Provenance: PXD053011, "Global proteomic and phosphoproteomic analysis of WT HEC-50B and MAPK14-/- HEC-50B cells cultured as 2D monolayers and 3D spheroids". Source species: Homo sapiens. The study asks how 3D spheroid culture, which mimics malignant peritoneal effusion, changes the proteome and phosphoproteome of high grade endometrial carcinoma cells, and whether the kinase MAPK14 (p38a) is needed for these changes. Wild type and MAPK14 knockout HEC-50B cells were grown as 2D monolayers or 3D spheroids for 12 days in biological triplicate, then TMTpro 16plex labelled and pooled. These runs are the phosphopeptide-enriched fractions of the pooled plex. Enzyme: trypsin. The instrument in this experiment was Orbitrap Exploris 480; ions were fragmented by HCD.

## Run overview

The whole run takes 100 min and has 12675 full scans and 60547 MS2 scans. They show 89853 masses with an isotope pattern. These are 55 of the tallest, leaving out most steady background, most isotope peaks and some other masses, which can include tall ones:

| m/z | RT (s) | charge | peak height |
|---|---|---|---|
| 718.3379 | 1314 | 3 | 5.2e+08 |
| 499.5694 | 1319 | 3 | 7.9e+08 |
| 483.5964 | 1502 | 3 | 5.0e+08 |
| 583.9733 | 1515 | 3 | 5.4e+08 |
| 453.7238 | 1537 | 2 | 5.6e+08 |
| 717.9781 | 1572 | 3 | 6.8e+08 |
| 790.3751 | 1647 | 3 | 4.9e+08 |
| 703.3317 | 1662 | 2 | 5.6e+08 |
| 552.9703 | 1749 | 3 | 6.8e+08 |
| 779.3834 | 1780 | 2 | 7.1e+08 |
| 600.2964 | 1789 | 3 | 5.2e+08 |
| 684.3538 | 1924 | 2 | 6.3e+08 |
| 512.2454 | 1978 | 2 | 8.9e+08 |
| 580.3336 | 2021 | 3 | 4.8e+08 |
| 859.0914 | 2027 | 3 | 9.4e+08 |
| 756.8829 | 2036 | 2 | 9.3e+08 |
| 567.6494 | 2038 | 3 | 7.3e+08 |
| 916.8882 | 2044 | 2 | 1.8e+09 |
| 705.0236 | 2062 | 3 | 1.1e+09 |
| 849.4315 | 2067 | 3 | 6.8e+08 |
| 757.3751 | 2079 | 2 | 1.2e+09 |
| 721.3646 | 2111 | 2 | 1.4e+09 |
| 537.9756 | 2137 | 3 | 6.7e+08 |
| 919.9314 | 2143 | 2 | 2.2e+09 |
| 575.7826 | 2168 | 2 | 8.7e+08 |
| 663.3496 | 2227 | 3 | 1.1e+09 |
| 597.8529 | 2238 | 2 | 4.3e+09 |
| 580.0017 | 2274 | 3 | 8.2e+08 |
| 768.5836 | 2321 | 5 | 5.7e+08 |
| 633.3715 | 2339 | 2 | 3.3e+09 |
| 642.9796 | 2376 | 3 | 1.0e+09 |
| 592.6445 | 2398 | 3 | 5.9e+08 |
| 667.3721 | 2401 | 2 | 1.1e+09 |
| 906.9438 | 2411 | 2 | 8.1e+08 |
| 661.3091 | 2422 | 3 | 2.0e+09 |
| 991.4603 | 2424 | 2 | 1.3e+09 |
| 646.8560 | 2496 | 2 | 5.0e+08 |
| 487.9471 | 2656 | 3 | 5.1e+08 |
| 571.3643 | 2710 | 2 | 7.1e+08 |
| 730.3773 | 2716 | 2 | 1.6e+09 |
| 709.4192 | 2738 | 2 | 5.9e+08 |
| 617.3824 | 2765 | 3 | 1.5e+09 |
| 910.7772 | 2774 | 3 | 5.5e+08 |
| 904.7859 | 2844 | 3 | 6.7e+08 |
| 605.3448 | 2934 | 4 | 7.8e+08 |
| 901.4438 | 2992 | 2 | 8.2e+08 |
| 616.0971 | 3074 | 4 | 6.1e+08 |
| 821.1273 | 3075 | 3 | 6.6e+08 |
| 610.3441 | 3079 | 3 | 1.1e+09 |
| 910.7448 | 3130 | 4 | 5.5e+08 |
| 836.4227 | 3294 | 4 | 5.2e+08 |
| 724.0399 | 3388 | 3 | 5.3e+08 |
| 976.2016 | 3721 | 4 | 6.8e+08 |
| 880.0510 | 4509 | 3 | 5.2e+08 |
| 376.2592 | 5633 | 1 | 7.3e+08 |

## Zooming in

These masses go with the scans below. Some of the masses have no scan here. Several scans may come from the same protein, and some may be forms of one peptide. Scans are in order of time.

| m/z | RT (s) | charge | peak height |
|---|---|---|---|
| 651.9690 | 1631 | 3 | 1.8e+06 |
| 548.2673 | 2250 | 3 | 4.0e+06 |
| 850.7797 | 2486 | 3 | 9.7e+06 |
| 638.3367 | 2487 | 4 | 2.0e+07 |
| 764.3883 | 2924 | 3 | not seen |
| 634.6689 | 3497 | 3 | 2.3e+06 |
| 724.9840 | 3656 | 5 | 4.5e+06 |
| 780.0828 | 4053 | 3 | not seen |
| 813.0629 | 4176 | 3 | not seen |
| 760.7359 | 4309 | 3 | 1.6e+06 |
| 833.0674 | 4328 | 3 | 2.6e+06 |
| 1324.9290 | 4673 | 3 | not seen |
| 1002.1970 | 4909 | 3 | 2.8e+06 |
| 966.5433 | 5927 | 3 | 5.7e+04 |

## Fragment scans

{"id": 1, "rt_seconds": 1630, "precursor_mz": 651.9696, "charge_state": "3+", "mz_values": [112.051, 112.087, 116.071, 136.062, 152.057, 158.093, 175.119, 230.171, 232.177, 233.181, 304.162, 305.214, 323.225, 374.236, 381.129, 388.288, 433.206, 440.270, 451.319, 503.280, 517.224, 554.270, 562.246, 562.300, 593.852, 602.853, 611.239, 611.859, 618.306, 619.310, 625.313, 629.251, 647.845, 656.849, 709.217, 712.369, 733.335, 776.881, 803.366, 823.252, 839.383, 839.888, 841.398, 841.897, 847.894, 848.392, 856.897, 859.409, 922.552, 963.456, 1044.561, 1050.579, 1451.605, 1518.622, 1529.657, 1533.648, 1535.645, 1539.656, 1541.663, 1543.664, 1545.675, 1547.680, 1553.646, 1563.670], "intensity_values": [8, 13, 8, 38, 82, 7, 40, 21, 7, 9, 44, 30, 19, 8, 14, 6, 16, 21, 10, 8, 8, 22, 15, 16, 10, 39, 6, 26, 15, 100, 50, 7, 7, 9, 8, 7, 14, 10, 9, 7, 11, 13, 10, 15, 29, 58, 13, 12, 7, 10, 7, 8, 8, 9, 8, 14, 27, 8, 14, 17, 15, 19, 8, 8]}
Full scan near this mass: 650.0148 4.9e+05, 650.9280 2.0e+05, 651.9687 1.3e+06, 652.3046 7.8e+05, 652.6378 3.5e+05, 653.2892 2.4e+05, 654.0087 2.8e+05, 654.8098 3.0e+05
Marked peaks: y1 175.12, y2 304.16, y3 433.21, y4 562.25, y6²⁺ 562.30, y1-NH3 158.09, b2-H3PO4 503.28, b3-H3PO4 618.31, b4-H3PO4 733.34, b6-H3PO4²⁺ 647.85, b7-H3PO4²⁺ 712.37, b8-H3PO4²⁺ 776.88, parent-H3PO4³⁺ 619.31, immonium R-NH3 112.09, cleaved tag 305.21
Plausible peptides:
- (+304.21)-S(+79.97)EDDK(+304.21)EEEER: 99%

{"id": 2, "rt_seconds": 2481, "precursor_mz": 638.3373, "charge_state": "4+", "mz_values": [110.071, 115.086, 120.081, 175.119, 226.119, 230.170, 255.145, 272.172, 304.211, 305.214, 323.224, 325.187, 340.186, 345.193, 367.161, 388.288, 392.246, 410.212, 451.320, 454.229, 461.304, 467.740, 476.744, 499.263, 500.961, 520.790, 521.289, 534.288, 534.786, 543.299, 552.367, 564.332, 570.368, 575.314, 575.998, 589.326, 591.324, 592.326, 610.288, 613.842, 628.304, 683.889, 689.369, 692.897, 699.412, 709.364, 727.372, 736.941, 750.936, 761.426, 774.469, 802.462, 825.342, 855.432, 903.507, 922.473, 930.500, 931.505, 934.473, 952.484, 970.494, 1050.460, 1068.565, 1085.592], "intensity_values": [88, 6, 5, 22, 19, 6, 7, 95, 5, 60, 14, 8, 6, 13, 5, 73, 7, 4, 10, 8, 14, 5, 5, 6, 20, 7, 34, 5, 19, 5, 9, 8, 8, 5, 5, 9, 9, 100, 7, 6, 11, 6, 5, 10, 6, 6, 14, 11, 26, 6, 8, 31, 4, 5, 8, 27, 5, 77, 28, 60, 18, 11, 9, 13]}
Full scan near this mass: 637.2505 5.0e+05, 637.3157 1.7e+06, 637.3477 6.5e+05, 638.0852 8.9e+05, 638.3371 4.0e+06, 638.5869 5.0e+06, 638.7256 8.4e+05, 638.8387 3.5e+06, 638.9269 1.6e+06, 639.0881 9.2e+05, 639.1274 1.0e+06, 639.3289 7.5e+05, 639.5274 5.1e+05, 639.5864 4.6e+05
Marked peaks: y1 175.12, y2 272.17, y7 825.34, y9 1050.46, b1 392.25, b2 521.29, b3 592.33, b5 802.46, b6 931.51, b7 1068.57, b7²⁺ 534.79, b8²⁺ 750.94, b8³⁺ 500.96, b10³⁺ 576.00, y2-NH3 255.15, y5-H3PO4 499.26, y6-H3PO4 628.30, y7-H3PO4 727.37, y8-H3PO4 855.43, y9-H3PO4 952.48, y9-H3PO4²⁺ 476.74, y10-H3PO4²⁺ 692.90, y11-H3PO4²⁺ 761.43, y13-H2O²⁺ 922.47, a3 564.33, a5 774.47, a6 903.51, parent-H3PO4⁴⁺ 613.84, int(PQ) 226.12, int(PQV) 325.19, int(PLE) 340.19, int(PQVE) 454.23, int(HK(+304.21)) 570.37, int(EHK(+304.21)) 699.41, immonium H 110.07, cleaved tag 305.21
Plausible peptides:
- (+304.21)-SEAPLEHK(+304.21)PQVEASS(+79.97)PR: 85%
- (+304.21)-SEAPLEHK(+304.21)PQVEAS(+79.97)SPR: 15%

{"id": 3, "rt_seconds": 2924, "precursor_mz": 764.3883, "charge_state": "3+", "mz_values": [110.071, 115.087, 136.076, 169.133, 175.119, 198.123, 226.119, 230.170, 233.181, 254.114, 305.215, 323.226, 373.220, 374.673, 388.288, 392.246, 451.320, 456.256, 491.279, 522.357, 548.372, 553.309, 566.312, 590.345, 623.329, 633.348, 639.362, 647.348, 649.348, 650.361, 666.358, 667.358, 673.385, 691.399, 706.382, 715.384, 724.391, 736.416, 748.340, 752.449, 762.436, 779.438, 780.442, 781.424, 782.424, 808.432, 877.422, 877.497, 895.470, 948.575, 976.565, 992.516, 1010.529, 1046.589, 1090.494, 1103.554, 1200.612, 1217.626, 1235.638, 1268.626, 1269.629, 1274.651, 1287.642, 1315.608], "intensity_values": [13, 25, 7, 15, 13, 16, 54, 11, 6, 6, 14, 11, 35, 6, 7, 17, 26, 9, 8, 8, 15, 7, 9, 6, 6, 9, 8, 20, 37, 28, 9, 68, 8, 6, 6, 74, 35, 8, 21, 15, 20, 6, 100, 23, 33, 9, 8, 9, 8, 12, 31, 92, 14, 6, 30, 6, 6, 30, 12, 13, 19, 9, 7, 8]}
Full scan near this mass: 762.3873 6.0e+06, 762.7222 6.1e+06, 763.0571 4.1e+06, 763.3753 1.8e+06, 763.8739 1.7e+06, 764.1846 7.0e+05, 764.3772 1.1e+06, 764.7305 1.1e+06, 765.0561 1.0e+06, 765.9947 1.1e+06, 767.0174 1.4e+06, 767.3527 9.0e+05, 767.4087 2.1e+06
Marked peaks: y1 175.12, y3 373.22, y6 748.34, y6²⁺ 374.67, y10 1090.49, y12 1315.61, b1 392.25, b3 566.31, b4 667.36, b5 780.44, b6 877.50, b7 976.57, y4-H3PO4 456.26, y5-H3PO4 553.31, y6-H3PO4 650.36, y8-H3PO4 808.43, y9-H3PO4 895.47, y10-H3PO4 992.52, y12-H3PO4 1217.63, b4-H2O 649.35, b5-H2O 762.44, a4 639.36, a5 752.45, a7 948.58, int(PQ-CO) 198.12, int(PQ) 226.12, cleaved tag 305.22
Plausible peptides:
- (+304.21)-SSSTLPVPQPSSAPPT(+79.97)PTR: 99%

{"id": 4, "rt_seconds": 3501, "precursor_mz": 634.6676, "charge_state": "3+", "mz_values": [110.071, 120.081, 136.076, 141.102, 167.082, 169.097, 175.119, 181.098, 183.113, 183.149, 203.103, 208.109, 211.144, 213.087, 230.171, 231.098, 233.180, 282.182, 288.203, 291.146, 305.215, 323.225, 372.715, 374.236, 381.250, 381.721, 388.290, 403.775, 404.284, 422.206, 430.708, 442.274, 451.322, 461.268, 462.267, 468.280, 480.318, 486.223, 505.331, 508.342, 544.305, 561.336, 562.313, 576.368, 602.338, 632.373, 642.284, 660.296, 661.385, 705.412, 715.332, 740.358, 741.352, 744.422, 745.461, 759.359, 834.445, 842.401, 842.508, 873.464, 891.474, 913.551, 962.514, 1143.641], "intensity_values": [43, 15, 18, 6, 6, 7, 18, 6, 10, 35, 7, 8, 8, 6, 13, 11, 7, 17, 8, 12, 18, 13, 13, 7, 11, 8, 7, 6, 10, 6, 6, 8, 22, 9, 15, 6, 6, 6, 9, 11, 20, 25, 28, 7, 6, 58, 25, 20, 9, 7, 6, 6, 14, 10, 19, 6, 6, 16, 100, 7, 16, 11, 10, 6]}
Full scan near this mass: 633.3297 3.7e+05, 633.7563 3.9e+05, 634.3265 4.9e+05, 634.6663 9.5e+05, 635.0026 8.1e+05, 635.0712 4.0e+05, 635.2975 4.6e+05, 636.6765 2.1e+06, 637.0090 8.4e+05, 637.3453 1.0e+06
Marked peaks: y1 175.12, y4 462.27, y5 561.34, y6 632.37, y7 745.46, y8 842.51, y9 913.55, y11 1143.64, b3 660.30, b4 759.36, y5-NH3 544.31, b2-H3PO4 461.27, b3-H3PO4 562.31, b3-H2O 642.28, b4-H3PO4 661.39, b4-H2O 741.35, b5-H2O 842.40, b6-H3PO4 891.47, b7-H3PO4 962.51, int(AP-CO) 141.10, int(AP) 169.10, int(PI-CO) 183.15, int(TE-CO) 203.10, int(PI) 211.14, int(TE-H2O) 213.09, int(TE) 231.10, int(API) 282.18, int(PIAV) 381.25, int(PIAVV) 480.32, cleaved tag 305.22
Plausible peptides:
- (+304.21)-S(+79.97)STVTEAPIAVVTSR: 80%
- (+304.21)-SS(+79.97)TVTEAPIAVVTSR: 20%

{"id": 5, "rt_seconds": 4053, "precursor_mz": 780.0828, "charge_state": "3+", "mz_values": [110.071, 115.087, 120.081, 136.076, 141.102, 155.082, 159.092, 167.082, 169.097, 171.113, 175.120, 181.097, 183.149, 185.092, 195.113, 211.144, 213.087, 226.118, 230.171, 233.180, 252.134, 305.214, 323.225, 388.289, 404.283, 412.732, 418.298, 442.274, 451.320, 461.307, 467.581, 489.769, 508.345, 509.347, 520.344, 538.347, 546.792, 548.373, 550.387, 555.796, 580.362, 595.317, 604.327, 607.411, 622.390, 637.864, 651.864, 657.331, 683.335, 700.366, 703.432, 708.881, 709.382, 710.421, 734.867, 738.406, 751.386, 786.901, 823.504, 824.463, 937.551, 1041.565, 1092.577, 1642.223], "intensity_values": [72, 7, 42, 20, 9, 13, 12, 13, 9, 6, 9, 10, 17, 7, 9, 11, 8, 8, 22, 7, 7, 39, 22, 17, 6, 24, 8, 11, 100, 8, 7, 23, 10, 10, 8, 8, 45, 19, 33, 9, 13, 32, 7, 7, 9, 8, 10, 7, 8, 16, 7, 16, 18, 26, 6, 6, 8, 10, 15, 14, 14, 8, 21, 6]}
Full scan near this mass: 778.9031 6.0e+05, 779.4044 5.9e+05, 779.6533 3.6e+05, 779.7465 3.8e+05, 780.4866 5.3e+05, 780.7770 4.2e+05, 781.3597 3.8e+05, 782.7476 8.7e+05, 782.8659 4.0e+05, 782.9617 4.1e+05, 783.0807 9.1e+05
Marked peaks: y1 451.32, y2 550.39, y3 710.42, y4 823.50, y5 937.55, b4 824.46, b4²⁺ 412.73, b6-H3PO4²⁺ 489.77, b7-H3PO4 1092.58, b7-H3PO4²⁺ 546.79, b8-H3PO4²⁺ 595.32, b9-H3PO4²⁺ 651.86, b10-H3PO4²⁺ 708.88, int(PL-CO) 183.15, int(PL) 211.14, immonium F 120.08, cleaved tag 305.21, b10-H3PO4²⁺+i 709.38
Plausible peptides:
- (+304.21)-RTFDAT(+79.97)NPLNLC(+57.02)VK(+304.21) as its M+1 isotope: 99%

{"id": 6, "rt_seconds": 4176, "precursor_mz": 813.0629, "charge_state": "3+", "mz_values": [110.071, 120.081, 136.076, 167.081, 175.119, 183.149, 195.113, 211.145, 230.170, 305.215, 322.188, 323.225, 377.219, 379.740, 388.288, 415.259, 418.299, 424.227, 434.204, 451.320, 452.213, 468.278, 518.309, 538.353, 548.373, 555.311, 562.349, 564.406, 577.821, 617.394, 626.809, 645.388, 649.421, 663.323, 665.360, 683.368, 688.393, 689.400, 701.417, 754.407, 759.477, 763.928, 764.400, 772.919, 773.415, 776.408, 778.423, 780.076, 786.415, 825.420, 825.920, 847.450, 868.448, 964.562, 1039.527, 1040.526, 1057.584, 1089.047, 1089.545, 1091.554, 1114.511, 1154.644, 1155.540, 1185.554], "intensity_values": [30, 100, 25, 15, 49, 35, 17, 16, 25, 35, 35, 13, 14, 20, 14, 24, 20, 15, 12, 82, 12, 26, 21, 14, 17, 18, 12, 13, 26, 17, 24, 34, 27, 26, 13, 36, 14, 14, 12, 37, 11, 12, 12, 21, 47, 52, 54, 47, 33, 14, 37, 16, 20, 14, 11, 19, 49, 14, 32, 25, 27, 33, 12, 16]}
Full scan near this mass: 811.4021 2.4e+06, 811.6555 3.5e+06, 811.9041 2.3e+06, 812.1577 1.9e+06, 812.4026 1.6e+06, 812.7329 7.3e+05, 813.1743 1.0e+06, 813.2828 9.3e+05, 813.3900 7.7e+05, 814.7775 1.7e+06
Marked peaks: y1 175.12, y4 518.31, y6 778.42, y10²⁺ 626.81, b1 468.28, b2 555.31, b3 683.37, b4 754.41, b5 868.45, b7 1114.51, b8 1185.55, y7-H3PO4 847.45, y7-H3PO4²⁺ 424.23, y9-H3PO4 1057.58, y10-H3PO4 1154.64, y10-H3PO4²⁺ 577.82, b3-H2O 665.36, immonium F 120.08, immonium Y 136.08, cleaved tag 305.22
Plausible peptides:
- (+304.21)-YSQANMDAPPLS(+79.97)PYPFVR: 90%

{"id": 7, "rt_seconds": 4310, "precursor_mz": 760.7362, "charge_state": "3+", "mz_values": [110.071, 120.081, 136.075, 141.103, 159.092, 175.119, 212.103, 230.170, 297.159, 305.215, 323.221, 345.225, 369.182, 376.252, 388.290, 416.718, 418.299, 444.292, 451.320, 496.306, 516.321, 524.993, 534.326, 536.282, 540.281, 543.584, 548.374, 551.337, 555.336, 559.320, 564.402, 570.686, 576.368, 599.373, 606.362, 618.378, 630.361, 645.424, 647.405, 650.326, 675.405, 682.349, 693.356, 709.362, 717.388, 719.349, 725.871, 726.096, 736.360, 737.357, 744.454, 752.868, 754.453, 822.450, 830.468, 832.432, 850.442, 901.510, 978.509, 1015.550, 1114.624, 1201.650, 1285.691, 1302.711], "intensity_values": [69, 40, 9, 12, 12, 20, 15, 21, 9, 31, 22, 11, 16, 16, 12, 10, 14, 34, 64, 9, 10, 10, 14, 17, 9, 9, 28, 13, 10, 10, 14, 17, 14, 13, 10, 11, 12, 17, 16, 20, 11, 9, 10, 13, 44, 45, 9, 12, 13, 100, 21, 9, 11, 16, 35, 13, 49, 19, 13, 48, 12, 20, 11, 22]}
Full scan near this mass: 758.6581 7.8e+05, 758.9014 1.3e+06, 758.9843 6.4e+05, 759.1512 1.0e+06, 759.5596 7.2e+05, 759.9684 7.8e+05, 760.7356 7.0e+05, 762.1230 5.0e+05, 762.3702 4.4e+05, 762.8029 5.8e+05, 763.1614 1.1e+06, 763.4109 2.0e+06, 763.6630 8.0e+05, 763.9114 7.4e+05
Marked peaks: y1 175.12, y3 345.23, y4 444.29, y5 559.32, y6 630.36, y7 717.39, y8 830.47, y9 901.51, y10 1015.55, y11 1114.62, y12 1201.65, y13 1302.71, b1 376.25, b2 536.28, b4 650.33, b5 737.36, b6 850.44, b7 978.51, b5-H2O 719.35, b6-H2O 832.43, a5 709.36, a6 822.45, cleaved tag 305.22
Plausible peptides:
- (+304.21)-AC(+57.02)GGSIQTSVNALSADVLGR: 99%

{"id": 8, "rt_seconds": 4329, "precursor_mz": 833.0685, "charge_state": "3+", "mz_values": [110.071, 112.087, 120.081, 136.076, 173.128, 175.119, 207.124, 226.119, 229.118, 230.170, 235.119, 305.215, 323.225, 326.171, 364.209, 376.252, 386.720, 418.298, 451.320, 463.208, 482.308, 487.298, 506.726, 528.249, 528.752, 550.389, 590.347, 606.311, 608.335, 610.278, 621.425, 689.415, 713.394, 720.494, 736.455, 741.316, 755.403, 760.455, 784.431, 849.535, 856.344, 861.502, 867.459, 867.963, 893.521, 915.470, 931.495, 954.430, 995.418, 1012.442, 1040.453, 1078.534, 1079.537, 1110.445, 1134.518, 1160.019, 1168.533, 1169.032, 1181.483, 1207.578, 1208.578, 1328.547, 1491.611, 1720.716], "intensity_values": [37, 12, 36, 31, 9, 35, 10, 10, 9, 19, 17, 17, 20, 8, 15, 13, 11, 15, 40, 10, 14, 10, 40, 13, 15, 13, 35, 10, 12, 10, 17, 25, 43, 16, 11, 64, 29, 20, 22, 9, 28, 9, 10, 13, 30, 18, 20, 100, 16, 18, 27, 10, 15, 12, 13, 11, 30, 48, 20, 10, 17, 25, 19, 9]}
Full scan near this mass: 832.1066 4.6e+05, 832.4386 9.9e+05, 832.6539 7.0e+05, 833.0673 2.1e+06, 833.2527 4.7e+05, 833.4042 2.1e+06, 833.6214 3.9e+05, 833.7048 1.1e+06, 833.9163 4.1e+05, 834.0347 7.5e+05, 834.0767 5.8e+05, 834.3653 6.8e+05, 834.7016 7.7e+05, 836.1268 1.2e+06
Marked peaks: y1 175.12, y4 463.21, y5 610.28, y6 741.32, y7 856.34, y8 1012.44, y8²⁺ 506.73, y16²⁺ 954.43, y18²⁺ 1040.45, b1 418.30, b3 590.35, b4 689.42, b5 760.46, b6 861.50, y8-NH3 995.42, y9-NH3 1110.45, y10-NH3 1181.48, y11-NH3 1328.55, y12-NH3 1491.61, y14-NH3 1720.72, immonium R-NH3 112.09, immonium F 120.08, immonium Y 136.08, cleaved tag 305.22
Plausible peptides:
- (+304.21)-IGDVATQYFADRDMFC(+57.02)AGR: 99%

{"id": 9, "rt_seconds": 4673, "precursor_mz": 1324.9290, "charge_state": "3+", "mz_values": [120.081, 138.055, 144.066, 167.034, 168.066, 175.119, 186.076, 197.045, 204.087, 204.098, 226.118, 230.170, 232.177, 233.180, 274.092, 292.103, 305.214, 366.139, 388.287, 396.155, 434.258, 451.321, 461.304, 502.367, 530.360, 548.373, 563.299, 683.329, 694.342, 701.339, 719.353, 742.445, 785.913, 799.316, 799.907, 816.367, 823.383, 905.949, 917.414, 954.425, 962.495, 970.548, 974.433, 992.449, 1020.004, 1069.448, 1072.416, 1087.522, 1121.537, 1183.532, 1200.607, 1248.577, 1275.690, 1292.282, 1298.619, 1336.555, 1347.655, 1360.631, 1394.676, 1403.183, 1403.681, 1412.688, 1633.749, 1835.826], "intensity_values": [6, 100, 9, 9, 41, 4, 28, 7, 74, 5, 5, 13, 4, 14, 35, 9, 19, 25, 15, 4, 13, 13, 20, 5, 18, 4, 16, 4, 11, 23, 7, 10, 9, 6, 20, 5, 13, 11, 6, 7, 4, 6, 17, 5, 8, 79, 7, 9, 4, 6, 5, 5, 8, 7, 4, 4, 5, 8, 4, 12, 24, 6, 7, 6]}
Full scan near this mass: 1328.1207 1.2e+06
Marked peaks: y3 396.16, y6 799.32, y9 1072.42, b1 434.26, b2 563.30, b3 694.34, b4 823.38, b5 954.43, b6 1069.45, b8²⁺ 799.91, b10²⁺ 905.95, b11²⁺ 962.50, b12²⁺ 1020.00, y6-H3PO4 701.34, y7-H3PO4 816.37, y8-H3PO4 917.41, y9-H3PO4 974.43, y10-H3PO4 1087.52, y11-H3PO4 1200.61, y12-H3PO4 1360.63, y14-H3PO4 1633.75, y16-H3PO4 1835.83, y22-H3PO4²⁺ 1403.18, b16-H2O²⁺ 1248.58, int(DPK(+304.21)P) 742.45, int(PK(+304.21)PDLD) 970.55, cleaved tag 305.21, y22-H3PO4²⁺+i 1403.68
Plausible peptides:
- (+304.21)-EEMEMDPK(+304.21)PDLDSDSWC(+57.02)LLGTDSC(+57.02)RPS(+79.97)L as its M+1 isotope: 80%
- (+304.21)-EEMEMDPK(+304.21)PDLDSDSWC(+57.02)LLGTDS(+79.97)C(+57.02)RPSL as its M+1 isotope: 15%

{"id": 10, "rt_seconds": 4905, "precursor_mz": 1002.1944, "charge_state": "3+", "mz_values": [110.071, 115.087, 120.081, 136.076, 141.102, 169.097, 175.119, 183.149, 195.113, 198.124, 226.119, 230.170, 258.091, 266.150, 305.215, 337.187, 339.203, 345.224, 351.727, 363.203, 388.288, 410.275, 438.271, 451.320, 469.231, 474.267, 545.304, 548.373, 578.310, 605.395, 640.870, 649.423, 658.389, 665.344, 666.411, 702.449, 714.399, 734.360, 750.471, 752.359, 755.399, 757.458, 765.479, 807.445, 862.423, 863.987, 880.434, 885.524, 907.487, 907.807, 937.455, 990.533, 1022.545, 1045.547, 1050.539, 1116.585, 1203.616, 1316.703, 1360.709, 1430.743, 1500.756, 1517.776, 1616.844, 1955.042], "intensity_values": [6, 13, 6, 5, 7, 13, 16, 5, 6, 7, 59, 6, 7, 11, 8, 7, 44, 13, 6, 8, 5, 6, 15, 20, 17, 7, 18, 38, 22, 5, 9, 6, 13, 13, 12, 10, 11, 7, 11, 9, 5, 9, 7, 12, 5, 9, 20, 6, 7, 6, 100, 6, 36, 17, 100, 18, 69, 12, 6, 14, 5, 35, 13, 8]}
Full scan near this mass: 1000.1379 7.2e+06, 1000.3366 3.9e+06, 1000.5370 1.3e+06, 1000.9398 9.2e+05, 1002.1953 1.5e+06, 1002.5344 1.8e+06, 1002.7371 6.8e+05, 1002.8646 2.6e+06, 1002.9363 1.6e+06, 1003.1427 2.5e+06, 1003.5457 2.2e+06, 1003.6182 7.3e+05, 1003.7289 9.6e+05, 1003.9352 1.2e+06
Marked peaks: y1 175.12, y3 345.22, y4 474.27, y5 545.30, y6 658.39, y7 757.46, y8 885.52, y9 1045.55, y10 1116.59, y11 1203.62, y12 1316.70, y13 1430.74, y14 1517.78, y15 1616.84, y18 1955.04, b3 578.31, b4 665.34, b6 880.43, b7 937.46, b8 1050.54, y14-NH3 1500.76, b5-H2O 734.36, b6-H2O 862.42, a8 1022.55, int(PQ-CO) 198.12, int(PQ) 226.12, int(IPQ) 339.20, int(PQLV) 438.27, cleaved tag 305.22
Plausible peptides:
- (+304.21)-GTDSSQGIPQLVSNISAC(+57.02)QVIAEAVR: 99%

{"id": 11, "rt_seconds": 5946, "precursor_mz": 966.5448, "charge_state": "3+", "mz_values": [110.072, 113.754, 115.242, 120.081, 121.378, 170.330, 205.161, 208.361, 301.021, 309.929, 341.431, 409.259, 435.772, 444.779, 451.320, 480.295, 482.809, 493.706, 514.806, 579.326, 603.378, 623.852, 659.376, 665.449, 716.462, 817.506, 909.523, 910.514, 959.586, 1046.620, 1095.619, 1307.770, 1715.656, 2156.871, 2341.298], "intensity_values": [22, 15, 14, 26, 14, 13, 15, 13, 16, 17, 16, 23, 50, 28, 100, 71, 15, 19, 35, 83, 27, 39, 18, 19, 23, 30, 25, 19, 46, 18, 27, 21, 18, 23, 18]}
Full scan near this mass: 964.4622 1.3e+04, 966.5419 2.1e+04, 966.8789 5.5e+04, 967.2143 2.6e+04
Marked peaks: y1 451.32, y3 665.45, y5 909.52, y7 1095.62, y9 1307.77, b3 603.38, b4 716.46, b5 817.51, b7 959.59, b8 1046.62
Plausible peptides:
- (+304.21)-INALTAASEAAC(+57.02)LIVSVDETIK(+304.21): 90%

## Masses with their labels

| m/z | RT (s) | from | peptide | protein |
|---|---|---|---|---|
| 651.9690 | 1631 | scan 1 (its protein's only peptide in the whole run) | (+304.21)-S(+79.97)EDDK(+304.21)EEEER | CCAR1 (rests on one peptide) |
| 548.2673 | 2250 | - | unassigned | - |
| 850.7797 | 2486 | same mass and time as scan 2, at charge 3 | (+304.21)-SEAPLEHK(+304.21)PQVEASS(+79.97)PR (site uncertain) | NEK9 |
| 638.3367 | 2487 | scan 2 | (+304.21)-SEAPLEHK(+304.21)PQVEASS(+79.97)PR (site uncertain) | NEK9 |
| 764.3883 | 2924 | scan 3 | (+304.21)-SSSTLPVPQPSSAPPT(+79.97)PTR | RBL2 |
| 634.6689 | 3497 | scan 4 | (+304.21)-S(+79.97)STVTEAPIAVVTSR (site uncertain) | NEK9 |
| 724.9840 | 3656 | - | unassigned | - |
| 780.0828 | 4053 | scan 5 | (+304.21)-RTFDAT(+79.97)NPLNLC(+57.02)VK(+304.21) as its M+1 isotope | NEK9 |
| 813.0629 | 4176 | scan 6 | (+304.21)-YSQANMDAPPLS(+79.97)PYPFVR | RBL2 |
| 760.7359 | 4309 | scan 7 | (+304.21)-AC(+57.02)GGSIQTSVNALSADVLGR | CCT7 |
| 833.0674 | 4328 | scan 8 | (+304.21)-IGDVATQYFADRDMFC(+57.02)AGR | CCT7 |
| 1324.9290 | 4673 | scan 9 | (+304.21)-EEMEMDPK(+304.21)PDLDSDSWC(+57.02)LLGTDSC(+57.02)RPS(+79.97)L as its M+1 isotope (site uncertain) | NEK9 |
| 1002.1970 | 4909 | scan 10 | (+304.21)-GTDSSQGIPQLVSNISAC(+57.02)QVIAEAVR | CCT7 |
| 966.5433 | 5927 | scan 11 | (+304.21)-INALTAASEAAC(+57.02)LIVSVDETIK(+304.21) | CCT7 |

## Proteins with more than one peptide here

- Scans 2, 4, 5 and 9: 4 peptides of Serine/threonine-protein kinase Nek9 (NEK9, Q8TD19). These scans cover residues 249-262, 331-345, 855-871 and 952-979 of its 979 residues.
- Scans 3 and 6: 2 peptides of Retinoblastoma-like protein 2 (RBL2, Q08999). These scans cover residues 971-989 and 1024-1041 of its 1139 residues.
- Scans 7, 8, 10 and 11: 4 peptides of T-complex protein 1 subunit eta (CCT7, Q99832). These scans cover residues 12-37, 295-313, 325-344 and 500-521 of its 543 residues.